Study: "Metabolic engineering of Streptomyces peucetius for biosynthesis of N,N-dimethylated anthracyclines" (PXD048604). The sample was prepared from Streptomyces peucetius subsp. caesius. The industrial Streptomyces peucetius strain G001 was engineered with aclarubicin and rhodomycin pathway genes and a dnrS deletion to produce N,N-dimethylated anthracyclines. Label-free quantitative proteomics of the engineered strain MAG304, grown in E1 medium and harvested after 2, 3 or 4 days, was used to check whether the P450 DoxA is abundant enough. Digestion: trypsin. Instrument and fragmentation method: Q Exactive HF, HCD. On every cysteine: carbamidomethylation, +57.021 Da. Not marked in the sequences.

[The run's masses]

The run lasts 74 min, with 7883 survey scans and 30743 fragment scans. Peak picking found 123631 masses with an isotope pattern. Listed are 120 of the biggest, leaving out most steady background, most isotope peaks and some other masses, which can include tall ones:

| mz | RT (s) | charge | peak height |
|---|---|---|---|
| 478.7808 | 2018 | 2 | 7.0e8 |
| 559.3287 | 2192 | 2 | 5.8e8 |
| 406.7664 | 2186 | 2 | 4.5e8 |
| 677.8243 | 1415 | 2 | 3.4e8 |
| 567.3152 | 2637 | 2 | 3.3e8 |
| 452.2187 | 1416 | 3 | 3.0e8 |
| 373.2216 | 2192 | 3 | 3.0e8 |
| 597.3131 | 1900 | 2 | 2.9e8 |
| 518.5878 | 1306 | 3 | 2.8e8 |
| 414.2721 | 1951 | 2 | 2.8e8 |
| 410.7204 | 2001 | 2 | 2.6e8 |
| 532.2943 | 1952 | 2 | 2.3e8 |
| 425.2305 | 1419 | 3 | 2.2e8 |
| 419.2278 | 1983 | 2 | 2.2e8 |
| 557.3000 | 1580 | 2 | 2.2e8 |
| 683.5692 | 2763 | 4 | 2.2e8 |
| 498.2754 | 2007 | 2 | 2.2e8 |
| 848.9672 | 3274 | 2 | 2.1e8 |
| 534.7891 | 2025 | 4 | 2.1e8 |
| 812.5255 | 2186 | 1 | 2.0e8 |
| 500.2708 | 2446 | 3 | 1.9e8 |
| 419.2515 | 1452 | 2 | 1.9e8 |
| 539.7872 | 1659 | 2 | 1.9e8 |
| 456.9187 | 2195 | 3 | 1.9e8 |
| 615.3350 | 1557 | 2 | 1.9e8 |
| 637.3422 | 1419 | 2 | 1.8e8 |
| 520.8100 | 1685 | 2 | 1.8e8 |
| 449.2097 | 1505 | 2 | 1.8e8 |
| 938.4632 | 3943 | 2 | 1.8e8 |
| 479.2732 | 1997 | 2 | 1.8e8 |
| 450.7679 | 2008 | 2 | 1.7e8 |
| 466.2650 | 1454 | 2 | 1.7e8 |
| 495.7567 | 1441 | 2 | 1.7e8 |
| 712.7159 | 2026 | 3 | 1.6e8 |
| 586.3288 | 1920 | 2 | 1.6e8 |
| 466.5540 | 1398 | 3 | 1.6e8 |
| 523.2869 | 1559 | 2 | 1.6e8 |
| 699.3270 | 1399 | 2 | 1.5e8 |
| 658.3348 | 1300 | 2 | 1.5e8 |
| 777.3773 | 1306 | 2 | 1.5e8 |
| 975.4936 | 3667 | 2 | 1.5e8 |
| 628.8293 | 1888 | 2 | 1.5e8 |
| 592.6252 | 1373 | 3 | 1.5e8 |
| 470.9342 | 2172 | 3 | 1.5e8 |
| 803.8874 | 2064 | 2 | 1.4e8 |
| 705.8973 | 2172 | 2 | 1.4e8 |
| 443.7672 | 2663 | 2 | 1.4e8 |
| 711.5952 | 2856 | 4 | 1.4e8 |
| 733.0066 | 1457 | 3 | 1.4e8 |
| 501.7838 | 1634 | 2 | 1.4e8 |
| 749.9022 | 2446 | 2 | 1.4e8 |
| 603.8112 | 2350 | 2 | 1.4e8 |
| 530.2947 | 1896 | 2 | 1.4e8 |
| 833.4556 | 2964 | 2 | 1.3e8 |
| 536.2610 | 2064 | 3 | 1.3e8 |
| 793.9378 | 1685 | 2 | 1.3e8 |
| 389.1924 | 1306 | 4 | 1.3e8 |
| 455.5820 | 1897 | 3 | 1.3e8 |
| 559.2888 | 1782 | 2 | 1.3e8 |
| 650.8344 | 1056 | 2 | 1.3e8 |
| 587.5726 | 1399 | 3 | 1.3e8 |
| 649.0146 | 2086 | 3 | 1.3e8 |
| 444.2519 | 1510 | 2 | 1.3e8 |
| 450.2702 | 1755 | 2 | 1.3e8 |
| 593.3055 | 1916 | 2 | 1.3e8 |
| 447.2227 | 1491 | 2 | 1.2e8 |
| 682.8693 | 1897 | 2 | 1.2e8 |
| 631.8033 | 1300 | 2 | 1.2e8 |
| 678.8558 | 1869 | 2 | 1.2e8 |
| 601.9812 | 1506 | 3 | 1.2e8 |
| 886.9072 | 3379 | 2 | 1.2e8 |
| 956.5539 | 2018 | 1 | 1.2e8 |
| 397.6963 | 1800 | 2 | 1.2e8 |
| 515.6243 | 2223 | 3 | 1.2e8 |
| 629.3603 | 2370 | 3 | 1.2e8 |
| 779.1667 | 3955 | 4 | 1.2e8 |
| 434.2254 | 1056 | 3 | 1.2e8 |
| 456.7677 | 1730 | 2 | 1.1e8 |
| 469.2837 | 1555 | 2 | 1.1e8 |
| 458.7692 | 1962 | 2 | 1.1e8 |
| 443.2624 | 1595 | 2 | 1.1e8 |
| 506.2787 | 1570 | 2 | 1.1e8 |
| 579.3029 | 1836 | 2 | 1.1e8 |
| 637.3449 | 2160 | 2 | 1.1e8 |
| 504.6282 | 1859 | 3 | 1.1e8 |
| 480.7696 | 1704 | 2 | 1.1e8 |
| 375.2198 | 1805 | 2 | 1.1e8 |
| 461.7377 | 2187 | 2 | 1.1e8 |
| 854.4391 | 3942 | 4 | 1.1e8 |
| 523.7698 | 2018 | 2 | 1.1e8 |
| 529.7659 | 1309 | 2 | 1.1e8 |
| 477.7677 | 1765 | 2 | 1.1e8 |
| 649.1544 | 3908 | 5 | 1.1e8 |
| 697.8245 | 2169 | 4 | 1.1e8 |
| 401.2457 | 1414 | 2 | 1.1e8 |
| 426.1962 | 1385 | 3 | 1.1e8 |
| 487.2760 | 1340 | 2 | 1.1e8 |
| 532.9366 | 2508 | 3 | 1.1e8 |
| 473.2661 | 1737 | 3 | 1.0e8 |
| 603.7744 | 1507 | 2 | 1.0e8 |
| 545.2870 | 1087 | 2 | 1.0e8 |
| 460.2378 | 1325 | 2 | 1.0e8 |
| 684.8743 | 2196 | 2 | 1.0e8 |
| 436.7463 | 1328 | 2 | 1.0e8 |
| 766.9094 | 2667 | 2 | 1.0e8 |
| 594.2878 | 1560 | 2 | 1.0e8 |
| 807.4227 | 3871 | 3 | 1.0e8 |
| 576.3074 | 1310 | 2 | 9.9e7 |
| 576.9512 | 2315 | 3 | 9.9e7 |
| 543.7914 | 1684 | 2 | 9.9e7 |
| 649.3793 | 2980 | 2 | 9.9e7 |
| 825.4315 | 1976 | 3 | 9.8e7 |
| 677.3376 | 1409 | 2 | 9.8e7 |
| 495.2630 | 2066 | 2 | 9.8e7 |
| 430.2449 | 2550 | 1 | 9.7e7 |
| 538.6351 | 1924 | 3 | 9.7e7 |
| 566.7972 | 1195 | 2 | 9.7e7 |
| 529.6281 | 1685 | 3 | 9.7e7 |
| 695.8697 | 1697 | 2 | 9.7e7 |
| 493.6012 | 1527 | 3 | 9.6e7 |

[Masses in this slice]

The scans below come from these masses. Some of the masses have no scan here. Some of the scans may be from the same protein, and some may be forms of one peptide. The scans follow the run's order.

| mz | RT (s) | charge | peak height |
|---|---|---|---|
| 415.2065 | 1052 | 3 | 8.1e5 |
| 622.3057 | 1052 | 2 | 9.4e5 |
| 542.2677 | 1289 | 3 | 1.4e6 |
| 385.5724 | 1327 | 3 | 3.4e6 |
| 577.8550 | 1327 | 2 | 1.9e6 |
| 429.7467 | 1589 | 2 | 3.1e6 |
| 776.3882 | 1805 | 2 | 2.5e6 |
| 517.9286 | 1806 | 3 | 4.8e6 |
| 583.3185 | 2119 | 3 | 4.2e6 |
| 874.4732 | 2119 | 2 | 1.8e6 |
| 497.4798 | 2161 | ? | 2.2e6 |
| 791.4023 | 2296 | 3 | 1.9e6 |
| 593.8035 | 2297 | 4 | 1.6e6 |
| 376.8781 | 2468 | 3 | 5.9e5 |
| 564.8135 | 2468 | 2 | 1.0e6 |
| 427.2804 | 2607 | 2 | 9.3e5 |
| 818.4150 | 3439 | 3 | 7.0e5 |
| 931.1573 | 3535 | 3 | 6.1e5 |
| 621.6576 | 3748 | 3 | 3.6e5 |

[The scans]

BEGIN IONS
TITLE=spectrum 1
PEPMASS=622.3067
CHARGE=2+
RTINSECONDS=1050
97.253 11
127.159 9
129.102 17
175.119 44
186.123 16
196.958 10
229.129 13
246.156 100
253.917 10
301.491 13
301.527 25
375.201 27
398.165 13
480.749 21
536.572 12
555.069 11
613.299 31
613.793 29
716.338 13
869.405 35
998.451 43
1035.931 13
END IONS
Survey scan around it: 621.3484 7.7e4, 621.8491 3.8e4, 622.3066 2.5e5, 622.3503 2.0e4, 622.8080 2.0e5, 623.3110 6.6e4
Top candidate: PGENLSRDEAR
Chance of being right: 99%
From: Aminopeptidase N (pepN, A0ABY6I5E3)
Assigned peaks: 175.119 [y1], 246.156 [y2], 375.201 [y3], 480.749 [y8++], 398.165 [b4], 869.405 [b8], 998.451 [b9], 229.129 [y2-NH3], 716.338 [y6-NH3], 613.299 [precursor-H2O++], 613.793 [precursor-NH3++]

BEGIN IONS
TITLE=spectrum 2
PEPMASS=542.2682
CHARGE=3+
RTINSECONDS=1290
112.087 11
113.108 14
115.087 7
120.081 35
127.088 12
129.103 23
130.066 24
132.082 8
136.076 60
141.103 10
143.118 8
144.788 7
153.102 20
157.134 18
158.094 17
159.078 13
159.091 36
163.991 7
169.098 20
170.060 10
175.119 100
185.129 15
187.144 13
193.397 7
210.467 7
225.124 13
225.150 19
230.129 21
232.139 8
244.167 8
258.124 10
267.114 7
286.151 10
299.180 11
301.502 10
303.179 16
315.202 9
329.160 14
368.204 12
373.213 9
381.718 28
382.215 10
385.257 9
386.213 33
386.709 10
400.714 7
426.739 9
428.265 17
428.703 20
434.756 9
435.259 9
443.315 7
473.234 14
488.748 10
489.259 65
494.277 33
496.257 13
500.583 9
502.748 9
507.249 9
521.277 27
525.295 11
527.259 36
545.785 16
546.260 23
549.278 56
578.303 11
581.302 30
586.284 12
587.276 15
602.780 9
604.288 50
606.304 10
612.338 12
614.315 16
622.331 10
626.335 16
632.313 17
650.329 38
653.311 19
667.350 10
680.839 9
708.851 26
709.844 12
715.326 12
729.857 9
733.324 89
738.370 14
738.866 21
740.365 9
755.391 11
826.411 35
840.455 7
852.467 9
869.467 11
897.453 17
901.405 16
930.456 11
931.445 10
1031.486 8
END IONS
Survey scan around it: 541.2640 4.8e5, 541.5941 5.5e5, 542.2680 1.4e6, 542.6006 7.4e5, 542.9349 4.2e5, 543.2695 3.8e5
Top candidate: no reliable match

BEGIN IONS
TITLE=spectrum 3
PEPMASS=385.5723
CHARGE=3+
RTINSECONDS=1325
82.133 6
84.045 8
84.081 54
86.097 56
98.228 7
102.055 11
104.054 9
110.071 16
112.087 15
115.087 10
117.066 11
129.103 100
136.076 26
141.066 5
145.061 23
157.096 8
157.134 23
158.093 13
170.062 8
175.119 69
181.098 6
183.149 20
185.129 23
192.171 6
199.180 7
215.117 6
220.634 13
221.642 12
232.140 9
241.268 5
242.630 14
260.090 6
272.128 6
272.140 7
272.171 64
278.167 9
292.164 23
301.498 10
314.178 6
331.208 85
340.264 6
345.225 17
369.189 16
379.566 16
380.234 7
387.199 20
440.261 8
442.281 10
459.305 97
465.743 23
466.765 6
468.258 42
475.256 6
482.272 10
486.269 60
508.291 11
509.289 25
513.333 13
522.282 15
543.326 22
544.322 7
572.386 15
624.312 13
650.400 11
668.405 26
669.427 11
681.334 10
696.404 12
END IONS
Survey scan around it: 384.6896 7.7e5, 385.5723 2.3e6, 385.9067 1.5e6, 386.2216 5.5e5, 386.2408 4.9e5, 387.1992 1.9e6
Top candidate: ETRVPIKGVR
Chance of being right: 99%
From: Dihydrolipoamide acetyltransferase component of pyruvate dehydrogenase complex (OGH68_18975, A0ABY6I8K5)
Assigned peaks: 175.119 [y1], 331.208 [y3], 459.305 [y4], 572.386 [y5], 513.333 [y9++], 387.199 [b3], 486.269 [b4], 292.164 [b5++], 696.404 [b6], 158.093 [y1-NH3], 442.281 [y4-NH3], 221.642 [y4-NH3++], 369.189 [b3-H2O], 468.258 [b4-H2O], 102.055 [a1], 379.566 [precursor-H2O+++], 129.103 [int. GV-CO], 157.096 [int. GV], 84.045 [Imm-E-H2O], 84.081 [Imm-K-NH3], 86.097 [Imm-L/I], 112.087 [Imm-R-NH3]

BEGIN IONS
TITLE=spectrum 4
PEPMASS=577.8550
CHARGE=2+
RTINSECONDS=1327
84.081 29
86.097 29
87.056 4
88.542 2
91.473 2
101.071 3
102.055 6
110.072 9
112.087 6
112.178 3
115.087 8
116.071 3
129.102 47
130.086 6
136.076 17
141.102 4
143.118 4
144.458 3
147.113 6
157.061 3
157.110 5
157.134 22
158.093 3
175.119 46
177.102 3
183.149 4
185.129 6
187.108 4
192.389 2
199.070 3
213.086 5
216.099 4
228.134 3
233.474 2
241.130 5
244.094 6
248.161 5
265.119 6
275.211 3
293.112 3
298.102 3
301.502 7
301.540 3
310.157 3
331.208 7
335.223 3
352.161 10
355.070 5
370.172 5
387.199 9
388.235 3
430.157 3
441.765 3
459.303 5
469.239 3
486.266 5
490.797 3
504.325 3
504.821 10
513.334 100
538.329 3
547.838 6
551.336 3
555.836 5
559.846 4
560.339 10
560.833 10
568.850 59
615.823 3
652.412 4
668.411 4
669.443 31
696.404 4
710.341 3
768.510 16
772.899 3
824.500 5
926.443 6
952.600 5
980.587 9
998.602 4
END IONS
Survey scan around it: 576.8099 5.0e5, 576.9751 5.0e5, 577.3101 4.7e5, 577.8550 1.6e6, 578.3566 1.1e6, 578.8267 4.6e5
Same neutral mass as scan 3, at another charge and at about the same time. The peaks in common include that scan's b3, b4, b6, y1, y3, y4 and y9++.
Top candidate: ETRVPIKGVR
Chance of being right: 99%
From: Dihydrolipoamide acetyltransferase component of pyruvate dehydrogenase complex (OGH68_18975, A0ABY6I8K5)
Assigned peaks: 175.119 [y1], 331.208 [y3], 459.303 [y4], 669.443 [y6], 335.223 [y6++], 768.510 [y7], 513.334 [y9++], 387.199 [b3], 486.266 [b4], 696.404 [b6], 824.500 [b7], 980.587 [b9], 490.797 [b9++], 157.110 [y1-H2O], 158.093 [y1-NH3], 652.412 [y6-NH3], 504.325 [y9-H2O++], 504.821 [y9-NH3++], 213.086 [b2-H2O], 370.172 [b3-NH3], 469.239 [b4-NH3], 102.055 [a1], 668.411 [a6], 952.600 [a9], 568.850 [precursor-H2O++], 84.081 [Imm-K-NH3], 86.097 [Imm-L/I], 112.087 [Imm-R-NH3]

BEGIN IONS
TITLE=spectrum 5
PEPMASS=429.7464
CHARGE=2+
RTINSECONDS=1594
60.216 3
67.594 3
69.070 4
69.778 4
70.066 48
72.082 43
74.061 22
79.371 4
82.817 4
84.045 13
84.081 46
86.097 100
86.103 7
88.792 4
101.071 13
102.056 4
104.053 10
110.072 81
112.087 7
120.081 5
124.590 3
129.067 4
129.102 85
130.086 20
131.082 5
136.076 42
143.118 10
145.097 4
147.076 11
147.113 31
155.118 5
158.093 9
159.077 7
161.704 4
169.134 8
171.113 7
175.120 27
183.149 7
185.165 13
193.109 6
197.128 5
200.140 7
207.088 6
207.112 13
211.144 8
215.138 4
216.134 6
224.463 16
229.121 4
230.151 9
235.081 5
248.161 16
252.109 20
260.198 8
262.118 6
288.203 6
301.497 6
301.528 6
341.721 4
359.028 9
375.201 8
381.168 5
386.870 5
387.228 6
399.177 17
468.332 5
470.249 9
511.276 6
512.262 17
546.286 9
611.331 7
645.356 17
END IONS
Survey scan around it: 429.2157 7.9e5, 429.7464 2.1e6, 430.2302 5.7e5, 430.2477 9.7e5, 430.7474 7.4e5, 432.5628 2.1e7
Top candidate: HNFLVTK
Chance of being right: 95%
Assigned peaks: 147.113 [y1], 248.161 [y2], 252.109 [b2], 399.177 [b3], 512.262 [b4], 611.331 [b5], 129.102 [y1-H2O], 130.086 [y1-NH3], 230.151 [y2-H2O], 235.081 [b2-NH3], 381.168 [b3-H2O], 375.201 [int. NFL], 72.082 [Imm-V], 74.061 [Imm-T], 84.081 [Imm-K-NH3], 86.097 [Imm-L/I], 110.072 [Imm-H], 120.081 [Imm-F]

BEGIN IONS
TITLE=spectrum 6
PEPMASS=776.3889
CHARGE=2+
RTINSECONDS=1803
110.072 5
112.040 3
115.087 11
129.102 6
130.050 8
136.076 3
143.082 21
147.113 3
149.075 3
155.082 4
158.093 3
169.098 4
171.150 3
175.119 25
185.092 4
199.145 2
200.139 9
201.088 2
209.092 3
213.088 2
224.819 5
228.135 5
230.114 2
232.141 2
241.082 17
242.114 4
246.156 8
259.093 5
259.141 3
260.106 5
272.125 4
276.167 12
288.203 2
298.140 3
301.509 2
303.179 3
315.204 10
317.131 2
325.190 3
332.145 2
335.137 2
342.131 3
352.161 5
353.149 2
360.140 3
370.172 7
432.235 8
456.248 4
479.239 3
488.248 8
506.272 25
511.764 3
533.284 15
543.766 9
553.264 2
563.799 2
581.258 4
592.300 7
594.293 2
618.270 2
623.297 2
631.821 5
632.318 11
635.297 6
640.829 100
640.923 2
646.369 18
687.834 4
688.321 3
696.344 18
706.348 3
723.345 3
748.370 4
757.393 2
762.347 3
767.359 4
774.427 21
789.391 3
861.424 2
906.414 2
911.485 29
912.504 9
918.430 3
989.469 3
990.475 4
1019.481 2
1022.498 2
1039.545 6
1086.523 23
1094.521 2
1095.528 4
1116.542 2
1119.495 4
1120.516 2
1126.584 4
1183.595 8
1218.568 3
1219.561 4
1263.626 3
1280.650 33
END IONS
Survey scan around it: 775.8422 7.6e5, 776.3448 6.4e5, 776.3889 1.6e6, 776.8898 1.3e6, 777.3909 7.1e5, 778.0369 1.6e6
Top candidate: AAEPGSQHQLTWAR
Chance of being right: 99%
From: Aminopeptidase N (pepN, A0ABY6I5E3)
Assigned peaks: 175.119 [y1], 246.156 [y2], 432.235 [y3], 533.284 [y4], 646.369 [y5], 774.427 [y6], 911.485 [y7], 456.248 [y7++], 1039.545 [y8], 1126.584 [y9], 1183.595 [y10], 592.300 [y10++], 1280.650 [y11], 640.829 [y11++], 143.082 [b2], 272.125 [b3], 906.414 [b9], 1019.481 [b10], 158.093 [y1-NH3], 757.393 [y6-NH3], 511.764 [y8-NH3++], 1263.626 [y11-NH3], 631.821 [y11-H2O++], 632.318 [y11-NH3++], 696.344 [y12-H2O++], 115.087 [a2], 155.082 [int. PG], 201.088 [int. AE], 242.114 [int. PGS], 298.140 [int. AEP], 370.172 [int. PGSQ], 110.072 [Imm-H]

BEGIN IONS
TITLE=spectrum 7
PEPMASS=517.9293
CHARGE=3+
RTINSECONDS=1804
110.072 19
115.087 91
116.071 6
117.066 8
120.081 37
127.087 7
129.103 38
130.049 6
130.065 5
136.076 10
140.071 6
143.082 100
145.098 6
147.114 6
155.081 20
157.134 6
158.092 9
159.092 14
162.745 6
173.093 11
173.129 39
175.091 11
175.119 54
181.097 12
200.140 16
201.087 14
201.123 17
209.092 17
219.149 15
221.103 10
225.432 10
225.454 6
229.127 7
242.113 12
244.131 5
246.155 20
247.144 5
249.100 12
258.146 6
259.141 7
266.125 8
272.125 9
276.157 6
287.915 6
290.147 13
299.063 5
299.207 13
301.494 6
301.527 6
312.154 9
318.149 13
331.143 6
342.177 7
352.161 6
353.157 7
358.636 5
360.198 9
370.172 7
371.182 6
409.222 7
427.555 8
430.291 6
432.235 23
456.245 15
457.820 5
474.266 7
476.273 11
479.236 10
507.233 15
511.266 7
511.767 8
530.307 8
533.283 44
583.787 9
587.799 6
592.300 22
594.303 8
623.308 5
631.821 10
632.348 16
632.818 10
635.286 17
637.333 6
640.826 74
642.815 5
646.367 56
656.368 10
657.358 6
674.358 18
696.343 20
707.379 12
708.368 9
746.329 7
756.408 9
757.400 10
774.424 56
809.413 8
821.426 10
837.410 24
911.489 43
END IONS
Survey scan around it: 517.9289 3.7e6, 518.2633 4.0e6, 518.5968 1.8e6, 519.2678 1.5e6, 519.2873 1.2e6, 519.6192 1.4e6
The same neutral mass as scan 6, in a different charge state and at about the same time. Shared peaks include scan 6's y3, y4, y5, y6, y7, y7++, y10++ and y11++.
Top candidate: AAEPGSQHQLTWAR
Chance of being right: 99%
From: Aminopeptidase N (pepN, A0ABY6I5E3)
Assigned peaks: 175.119 [y1], 246.155 [y2], 432.235 [y3], 533.283 [y4], 646.367 [y5], 774.424 [y6], 911.489 [y7], 456.245 [y7++], 592.300 [y10++], 640.826 [y11++], 427.555 [y11+++], 143.082 [b2], 272.125 [b3], 158.092 [y1-NH3], 229.127 [y2-NH3], 756.408 [y6-H2O], 757.400 [y6-NH3], 511.266 [y8-H2O++], 511.767 [y8-NH3++], 583.787 [y10-NH3++], 631.821 [y11-H2O++], 696.343 [y12-H2O++], 115.087 [a2], 244.131 [a3], 127.087 [int. PG-CO], 155.081 [int. PG], 173.093 [int. AE-CO], 201.087 [int. AE], 242.113 [int. PGS], 266.125 [int. QH], 353.157 [int. SQH], 370.172 [int. PGSQ], 507.233 [int. PGSQH], 635.286 [int. PGSQHQ], 110.072 [Imm-H], 159.092 [Imm-W]

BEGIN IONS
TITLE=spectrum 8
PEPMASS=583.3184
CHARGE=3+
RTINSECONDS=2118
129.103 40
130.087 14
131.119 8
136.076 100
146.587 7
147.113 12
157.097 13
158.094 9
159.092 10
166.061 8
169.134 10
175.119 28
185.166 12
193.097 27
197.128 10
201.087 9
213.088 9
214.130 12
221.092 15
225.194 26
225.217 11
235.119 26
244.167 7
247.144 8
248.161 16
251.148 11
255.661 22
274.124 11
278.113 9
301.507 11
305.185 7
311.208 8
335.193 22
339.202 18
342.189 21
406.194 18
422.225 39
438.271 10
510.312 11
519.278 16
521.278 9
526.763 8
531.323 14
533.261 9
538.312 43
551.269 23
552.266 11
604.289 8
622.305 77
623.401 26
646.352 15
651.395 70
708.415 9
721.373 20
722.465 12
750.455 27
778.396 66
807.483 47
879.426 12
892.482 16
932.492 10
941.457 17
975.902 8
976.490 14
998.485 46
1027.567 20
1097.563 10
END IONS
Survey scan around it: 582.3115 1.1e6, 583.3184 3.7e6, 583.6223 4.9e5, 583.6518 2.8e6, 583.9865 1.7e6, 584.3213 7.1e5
Top candidate: GRQPVLVGYGVAESSTK
Chance of being right: 99%
From: Dihydrolipoamide acetyltransferase component of pyruvate dehydrogenase complex (OGH68_18975, A0ABY6I8K5)
Assigned peaks: 147.113 [y1], 248.161 [y2], 335.193 [y3], 422.225 [y4], 551.269 [y5], 622.305 [y6], 721.373 [y7], 778.396 [y8], 941.457 [y9], 998.485 [y10], 214.130 [b2], 342.189 [b3], 538.312 [b5], 651.395 [b6], 807.483 [b8], 1027.567 [b10], 129.103 [y1-H2O], 130.087 [y1-NH3], 159.092 [y3-H2O++], 533.261 [y5-H2O], 604.289 [y6-H2O], 646.352 [y13-H2O++], 521.278 [b5-NH3], 510.312 [a5], 623.401 [a6], 157.097 [int. VG], 169.134 [int. PV-CO], 193.097 [int. GY-CO], 197.128 [int. PV], 201.087 [int. AE], 221.092 [int. GY], 278.113 [int. GYG], 438.271 [int. QPVL], 136.076 [Imm-Y]

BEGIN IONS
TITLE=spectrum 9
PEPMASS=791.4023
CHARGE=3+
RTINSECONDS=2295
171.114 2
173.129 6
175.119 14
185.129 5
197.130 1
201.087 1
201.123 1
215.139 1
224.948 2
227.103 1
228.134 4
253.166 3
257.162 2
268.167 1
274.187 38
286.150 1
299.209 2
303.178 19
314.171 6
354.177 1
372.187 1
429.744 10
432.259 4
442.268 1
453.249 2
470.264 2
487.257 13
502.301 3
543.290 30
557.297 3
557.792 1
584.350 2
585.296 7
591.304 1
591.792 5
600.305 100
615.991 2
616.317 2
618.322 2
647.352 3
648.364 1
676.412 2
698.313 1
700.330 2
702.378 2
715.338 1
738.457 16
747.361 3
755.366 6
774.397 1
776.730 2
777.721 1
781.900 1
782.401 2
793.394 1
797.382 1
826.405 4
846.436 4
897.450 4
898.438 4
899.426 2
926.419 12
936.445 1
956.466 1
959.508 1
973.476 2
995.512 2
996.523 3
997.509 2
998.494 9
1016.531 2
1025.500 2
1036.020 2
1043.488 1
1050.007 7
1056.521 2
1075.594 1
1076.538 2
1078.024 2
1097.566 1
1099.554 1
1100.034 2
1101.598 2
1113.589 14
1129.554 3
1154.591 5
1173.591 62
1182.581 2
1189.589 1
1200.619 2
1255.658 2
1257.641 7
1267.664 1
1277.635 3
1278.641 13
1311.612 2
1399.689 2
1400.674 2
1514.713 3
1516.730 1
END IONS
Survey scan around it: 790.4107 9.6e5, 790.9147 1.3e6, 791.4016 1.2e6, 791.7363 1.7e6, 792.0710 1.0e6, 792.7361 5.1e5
Top candidate: TVGPGDRVLYDPEDRAEVEVR
Chance of being right: 90%
Assigned peaks: 175.119 [y1], 274.187 [y2], 502.301 [y4], 702.378 [y6], 429.744 [y7++], 487.257 [y8++], 600.305 [y10++], 201.123 [b2], 1173.591 [b11], 1399.689 [b13], 1514.713 [b14], 1050.007 [b19++], 257.162 [y2-NH3], 1182.581 [y10-NH3], 591.304 [y10-H2O++], 591.792 [y10-NH3++], 1078.024 [y19-NH3++], 173.129 [a2], 201.087 [int. AE], 227.103 [int. PE], 698.313 [int. PEDRAE]

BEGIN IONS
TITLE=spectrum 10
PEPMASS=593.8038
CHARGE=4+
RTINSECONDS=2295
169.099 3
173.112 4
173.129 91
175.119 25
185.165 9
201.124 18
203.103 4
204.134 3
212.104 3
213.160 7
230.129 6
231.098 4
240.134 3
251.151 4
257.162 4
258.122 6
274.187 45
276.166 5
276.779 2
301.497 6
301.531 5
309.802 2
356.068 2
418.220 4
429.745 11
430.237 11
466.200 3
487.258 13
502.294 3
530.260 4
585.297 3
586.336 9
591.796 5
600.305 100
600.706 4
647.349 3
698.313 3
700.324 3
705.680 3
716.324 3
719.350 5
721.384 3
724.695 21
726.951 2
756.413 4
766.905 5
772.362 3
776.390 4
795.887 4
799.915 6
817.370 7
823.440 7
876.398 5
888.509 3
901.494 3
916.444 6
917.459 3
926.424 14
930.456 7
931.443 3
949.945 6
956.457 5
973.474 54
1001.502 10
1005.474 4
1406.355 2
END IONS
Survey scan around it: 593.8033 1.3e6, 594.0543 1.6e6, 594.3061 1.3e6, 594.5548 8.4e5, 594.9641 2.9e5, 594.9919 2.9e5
The same neutral mass as scan 9, in a different charge state and at about the same time. The peaks in common include that scan's b2, y1, y2, y4, y7++, y8++ and y10++.
Top candidate: TVGPGDRVLYDPEDRAEVEVR
Chance of being right: 90%
Assigned peaks: 175.119 [y1], 274.187 [y2], 502.294 [y4], 429.745 [y7++], 487.258 [y8++], 600.305 [y10++], 795.887 [y13++], 705.680 [y18+++], 724.695 [y19+++], 201.124 [b2], 257.162 [y2-NH3], 591.796 [y10-NH3++], 240.134 [b3-H2O], 173.129 [a2], 185.165 [int. VL-CO], 212.104 [int. GPG], 213.160 [int. VL], 698.313 [int. PEDRAE]
Probable co-eluting peptide: WALTADEPER (2+), giving 258.122 [b2], 530.260 [y4], 716.324 [y6], 817.370 [y7], 930.456 [y8]

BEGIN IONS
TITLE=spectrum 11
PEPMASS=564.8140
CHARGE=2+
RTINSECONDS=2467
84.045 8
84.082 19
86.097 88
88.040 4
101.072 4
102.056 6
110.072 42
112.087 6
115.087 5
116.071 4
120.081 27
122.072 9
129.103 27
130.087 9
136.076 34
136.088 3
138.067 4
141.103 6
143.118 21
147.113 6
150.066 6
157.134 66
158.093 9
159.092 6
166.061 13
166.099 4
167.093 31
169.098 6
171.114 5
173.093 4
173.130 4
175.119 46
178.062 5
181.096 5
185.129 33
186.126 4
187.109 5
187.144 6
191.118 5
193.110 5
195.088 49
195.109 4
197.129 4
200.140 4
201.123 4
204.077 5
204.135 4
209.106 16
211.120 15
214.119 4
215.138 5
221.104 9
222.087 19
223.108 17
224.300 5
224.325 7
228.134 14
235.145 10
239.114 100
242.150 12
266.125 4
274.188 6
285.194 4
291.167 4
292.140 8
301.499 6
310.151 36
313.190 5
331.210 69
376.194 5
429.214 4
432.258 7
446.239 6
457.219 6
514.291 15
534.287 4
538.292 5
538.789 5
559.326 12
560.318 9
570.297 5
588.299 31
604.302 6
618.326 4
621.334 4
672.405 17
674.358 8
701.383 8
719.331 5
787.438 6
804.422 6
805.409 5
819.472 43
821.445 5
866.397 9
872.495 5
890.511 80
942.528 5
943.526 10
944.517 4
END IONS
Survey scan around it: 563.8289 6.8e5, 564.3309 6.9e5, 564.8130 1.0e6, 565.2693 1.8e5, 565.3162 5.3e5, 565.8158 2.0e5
Top candidate: THAFLLDGVR
Chance of being right: 99%
Assigned peaks: 175.119 [y1], 274.188 [y2], 331.210 [y3], 446.239 [y4], 559.326 [y5], 672.405 [y6], 819.472 [y7], 890.511 [y8], 514.291 [y9++], 239.114 [b2], 310.151 [b3], 457.219 [b4], 158.093 [y1-NH3], 429.214 [y4-NH3], 872.495 [y8-H2O], 221.104 [b2-H2O], 292.140 [b3-H2O], 211.120 [a2], 209.106 [int. HA], 86.097 [Imm-L/I], 88.040 [Imm-D], 110.072 [Imm-H], 112.087 [Imm-R-NH3], 120.081 [Imm-F]

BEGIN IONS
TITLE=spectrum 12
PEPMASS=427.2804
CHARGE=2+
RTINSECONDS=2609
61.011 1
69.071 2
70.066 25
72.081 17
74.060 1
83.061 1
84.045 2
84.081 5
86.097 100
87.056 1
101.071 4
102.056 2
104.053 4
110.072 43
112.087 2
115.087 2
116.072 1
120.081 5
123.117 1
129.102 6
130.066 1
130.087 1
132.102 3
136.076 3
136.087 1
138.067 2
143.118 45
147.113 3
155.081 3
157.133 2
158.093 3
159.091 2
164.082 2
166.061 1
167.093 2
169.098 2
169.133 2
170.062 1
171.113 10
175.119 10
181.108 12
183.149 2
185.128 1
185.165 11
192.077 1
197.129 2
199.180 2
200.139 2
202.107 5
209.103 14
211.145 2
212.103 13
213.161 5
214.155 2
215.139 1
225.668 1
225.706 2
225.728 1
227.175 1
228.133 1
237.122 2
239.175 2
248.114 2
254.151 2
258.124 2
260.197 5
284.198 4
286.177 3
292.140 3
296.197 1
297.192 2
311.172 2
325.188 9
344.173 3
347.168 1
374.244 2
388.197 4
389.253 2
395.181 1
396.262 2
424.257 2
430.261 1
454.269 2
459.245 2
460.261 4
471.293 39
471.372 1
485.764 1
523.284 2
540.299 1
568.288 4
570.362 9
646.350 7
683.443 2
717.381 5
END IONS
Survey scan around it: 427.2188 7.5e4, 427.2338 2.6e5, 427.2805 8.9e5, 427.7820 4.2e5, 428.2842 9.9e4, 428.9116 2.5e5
Top candidate: GLIVPNIK
Chance of being right: 99%
From: Dihydrolipoamide acetyltransferase component of pyruvate dehydrogenase complex (OGH68_18975, A0ABY6I8K5)
Assigned peaks: 147.113 [y1], 260.197 [y2], 374.244 [y3], 471.293 [y4], 570.362 [y5], 683.443 [y6], 171.113 [b2], 284.198 [b3], 129.102 [y1-H2O], 130.087 [y1-NH3], 454.269 [y4-NH3], 143.118 [a2], 169.133 [int. VP-CO], 185.165 [int. IV-CO], 197.129 [int. VP], 199.180 [int. LI-CO], 200.139 [int. NI-CO], 212.103 [int. PN], 213.161 [int. IV], 227.175 [int. LI], 228.133 [int. NI], 311.172 [int. VPN], 325.188 [int. PNI], 424.257 [int. IVPN], 70.066 [Imm-P], 72.081 [Imm-V], 84.081 [Imm-K-NH3], 86.097 [Imm-L/I], 87.056 [Imm-N]

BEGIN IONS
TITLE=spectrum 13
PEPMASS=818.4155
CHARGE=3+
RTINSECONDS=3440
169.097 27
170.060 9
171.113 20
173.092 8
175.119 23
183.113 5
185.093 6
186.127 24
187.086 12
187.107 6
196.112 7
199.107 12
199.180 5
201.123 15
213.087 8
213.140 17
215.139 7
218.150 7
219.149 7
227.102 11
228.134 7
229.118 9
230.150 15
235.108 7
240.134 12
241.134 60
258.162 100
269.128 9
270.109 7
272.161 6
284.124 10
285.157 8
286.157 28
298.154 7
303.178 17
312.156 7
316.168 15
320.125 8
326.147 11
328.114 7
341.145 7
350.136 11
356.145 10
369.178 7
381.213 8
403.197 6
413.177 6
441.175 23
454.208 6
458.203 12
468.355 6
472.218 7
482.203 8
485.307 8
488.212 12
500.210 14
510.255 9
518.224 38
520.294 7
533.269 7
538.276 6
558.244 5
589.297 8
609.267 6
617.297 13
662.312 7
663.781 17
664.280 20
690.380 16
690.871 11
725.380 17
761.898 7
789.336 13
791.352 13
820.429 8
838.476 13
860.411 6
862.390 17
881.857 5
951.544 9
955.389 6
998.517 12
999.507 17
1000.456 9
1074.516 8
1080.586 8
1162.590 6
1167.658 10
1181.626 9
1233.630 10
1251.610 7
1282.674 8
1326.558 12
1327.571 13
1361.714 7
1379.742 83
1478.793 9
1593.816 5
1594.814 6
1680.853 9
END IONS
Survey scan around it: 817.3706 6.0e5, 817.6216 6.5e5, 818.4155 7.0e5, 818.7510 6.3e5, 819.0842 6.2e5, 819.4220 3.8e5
Top candidate: WVGDPAFSDVPTTELLSKEYAK
Chance of being right: 99%
Assigned peaks: 218.150 [y2], 381.213 [y3], 510.255 [y4], 725.380 [y6], 838.476 [y7], 951.544 [y8], 1080.586 [y9], 1181.626 [y10], 1282.674 [y11], 1379.742 [y12], 690.380 [y12++], 1478.793 [y13], 1593.816 [y14], 1680.853 [y15], 998.517 [y18++], 286.157 [b2], 458.203 [b4], 860.411 [b8], 201.123 [y2-NH3], 1361.714 [y12-H2O], 258.162 [a2], 270.109 [int. GDP], 284.124 [int. DPA], 312.156 [int. DVP], 316.168 [int. PAF], 341.145 [int. GDPA], 350.136 [int. FSD], 369.178 [int. VGDP], 403.197 [int. PAFS], 518.224 [int. PAFSD], 1594.814 [y14 iso1]

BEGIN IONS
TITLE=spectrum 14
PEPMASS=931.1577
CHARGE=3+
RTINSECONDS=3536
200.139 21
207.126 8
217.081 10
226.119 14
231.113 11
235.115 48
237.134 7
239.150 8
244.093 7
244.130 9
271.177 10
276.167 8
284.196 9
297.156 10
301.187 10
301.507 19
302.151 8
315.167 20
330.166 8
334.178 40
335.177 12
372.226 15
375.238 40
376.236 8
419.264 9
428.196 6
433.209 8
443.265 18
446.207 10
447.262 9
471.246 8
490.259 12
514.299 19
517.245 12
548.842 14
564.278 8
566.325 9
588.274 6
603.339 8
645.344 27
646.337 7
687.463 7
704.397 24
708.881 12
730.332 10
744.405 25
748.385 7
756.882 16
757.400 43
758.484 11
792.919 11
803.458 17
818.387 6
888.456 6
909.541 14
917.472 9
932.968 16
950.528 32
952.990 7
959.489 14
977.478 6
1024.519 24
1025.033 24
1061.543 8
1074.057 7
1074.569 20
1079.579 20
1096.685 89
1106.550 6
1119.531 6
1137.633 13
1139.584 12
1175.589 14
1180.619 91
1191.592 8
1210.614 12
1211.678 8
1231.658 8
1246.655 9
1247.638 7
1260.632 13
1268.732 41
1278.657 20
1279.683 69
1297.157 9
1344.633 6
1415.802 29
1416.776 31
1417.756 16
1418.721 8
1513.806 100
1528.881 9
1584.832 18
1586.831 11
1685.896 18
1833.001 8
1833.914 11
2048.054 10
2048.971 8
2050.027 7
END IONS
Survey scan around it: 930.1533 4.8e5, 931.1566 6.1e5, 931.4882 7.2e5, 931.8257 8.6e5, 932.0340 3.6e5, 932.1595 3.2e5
Top candidate: KATAAAMVGSAFTAPHVTEFVTIDVTR
Chance of being right: 50%
Other candidates: KATAAAMVGSAFTAPHVTEFVTLDVTR (confidence 50%)
Leucine and isoleucine cannot be told apart here.
From: Dihydrolipoamide acetyltransferase component of pyruvate dehydrogenase complex (OGH68_18975, A0ABY6I8K5)
Assigned peaks, assuming the first: 276.167 [y2], 375.238 [y3], 490.259 [y4], 603.339 [y5], 704.397 [y6], 803.458 [y7], 950.528 [y8], 1079.579 [y9], 1180.619 [y10], 1279.683 [y11], 1416.776 [y12], 708.881 [y12++], 1513.806 [y13], 757.400 [y13++], 1584.832 [y14], 792.919 [y14++], 1685.896 [y15], 2048.054 [y19], 1024.519 [y19++], 1074.057 [y20++], 1139.584 [y21++], 1210.614 [y23++], 200.139 [b2], 301.187 [b3], 372.226 [b4], 443.265 [b5], 514.299 [b6], 645.344 [b7], 744.405 [b8], 888.456 [b10], 959.489 [b11], 1106.550 [b12], 1278.657 [b14], 756.882 [b16++], 1061.543 [y9-H2O], 471.246 [b11-H2O++], 1260.632 [b14-H2O], 748.385 [b16-NH3++], 226.119 [int. ATA-H2O], 237.134 [int. HV], 244.130 [int. ATA], 302.151 [int. AMV], 315.167 [int. ATAA], 330.166 [int. VTE], 564.278 [int. PHVTE]
Probable co-eluting peptide: YAVLFGDPQLALTAVKR (2+), giving 334.178 [b3], 447.262 [b4], 758.484 [y7], 1096.685 [y10], 1268.732 [y12], 1415.802 [y13], 1528.881 [y14]

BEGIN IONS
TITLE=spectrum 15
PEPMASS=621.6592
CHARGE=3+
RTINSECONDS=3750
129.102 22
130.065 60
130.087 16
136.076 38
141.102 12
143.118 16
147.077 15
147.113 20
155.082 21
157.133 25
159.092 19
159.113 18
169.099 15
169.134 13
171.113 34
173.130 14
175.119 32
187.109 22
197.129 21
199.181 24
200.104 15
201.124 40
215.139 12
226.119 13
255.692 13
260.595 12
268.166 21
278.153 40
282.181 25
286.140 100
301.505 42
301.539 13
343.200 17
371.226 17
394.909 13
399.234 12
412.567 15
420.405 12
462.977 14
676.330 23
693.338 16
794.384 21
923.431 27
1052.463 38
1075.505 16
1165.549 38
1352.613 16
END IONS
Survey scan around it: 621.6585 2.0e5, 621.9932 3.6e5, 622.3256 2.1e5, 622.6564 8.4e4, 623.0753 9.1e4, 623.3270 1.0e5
Top candidate: LGDLLSVLEETSGRDMK
Chance of being right: 99%
From: Aminopeptidase N (pepN, A0ABY6I5E3)
Assigned peaks: 147.113 [y1], 278.153 [y2], 693.338 [y6], 794.384 [y7], 923.431 [y8], 1052.463 [y9], 1165.549 [y10], 676.330 [y12++], 171.113 [b2], 286.140 [b3], 129.102 [y1-H2O], 130.087 [y1-NH3], 143.118 [a2]

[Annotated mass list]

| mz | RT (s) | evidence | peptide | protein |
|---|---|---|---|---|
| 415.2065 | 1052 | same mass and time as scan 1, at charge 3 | PGENLSRDEAR | pepN |
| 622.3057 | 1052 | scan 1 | PGENLSRDEAR | pepN |
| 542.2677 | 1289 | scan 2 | unknown | - |
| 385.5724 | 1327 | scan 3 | ETRVPIKGVR | Dihydrolipoamide acetyltransferase component of pyruvate dehydrogenase complex (A0ABY6I8K5) |
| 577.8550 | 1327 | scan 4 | ETRVPIKGVR | Dihydrolipoamide acetyltransferase component of pyruvate dehydrogenase complex (A0ABY6I8K5) |
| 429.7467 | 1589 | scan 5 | HNFLVTK | - |
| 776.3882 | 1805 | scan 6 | AAEPGSQHQLTWAR | pepN |
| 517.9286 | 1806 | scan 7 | AAEPGSQHQLTWAR | pepN |
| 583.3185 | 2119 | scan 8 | GRQPVLVGYGVAESSTK | Dihydrolipoamide acetyltransferase component of pyruvate dehydrogenase complex (A0ABY6I8K5) |
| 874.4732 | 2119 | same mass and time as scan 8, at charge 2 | GRQPVLVGYGVAESSTK | Dihydrolipoamide acetyltransferase component of pyruvate dehydrogenase complex (A0ABY6I8K5) |
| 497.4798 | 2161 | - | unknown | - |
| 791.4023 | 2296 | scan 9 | TVGPGDRVLYDPEDRAEVEVR | - |
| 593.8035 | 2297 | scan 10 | TVGPGDRVLYDPEDRAEVEVR | - |
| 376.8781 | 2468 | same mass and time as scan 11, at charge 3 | THAFLLDGVR | - |
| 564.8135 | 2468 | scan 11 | THAFLLDGVR | - |
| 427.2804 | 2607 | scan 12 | GLIVPNIK | Dihydrolipoamide acetyltransferase component of pyruvate dehydrogenase complex (A0ABY6I8K5) |
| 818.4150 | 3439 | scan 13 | WVGDPAFSDVPTTELLSKEYAK | - |
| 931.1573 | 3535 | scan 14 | KATAAAMVGSAFTAPHVTEFVTIDVTR (I or L uncertain) | Dihydrolipoamide acetyltransferase component of pyruvate dehydrogenase complex (A0ABY6I8K5) |
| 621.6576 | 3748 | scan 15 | LGDLLSVLEETSGRDMK | pepN |

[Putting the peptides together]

- Scans 1, 6, 7 and 15: 3 peptides of Aminopeptidase N (pepN, A0ABY6I5E3). These scans cover residues 2-12, 432-448 and 643-656 of its 853 residues.
- Scans 3, 4, 8, 12 and 14: 4 peptides of Dihydrolipoamide acetyltransferase component of pyruvate dehydrogenase complex (OGH68_18975, A0ABY6I8K5). These scans cover residues 125-141, 242-278 and 345-352 of its 472 residues.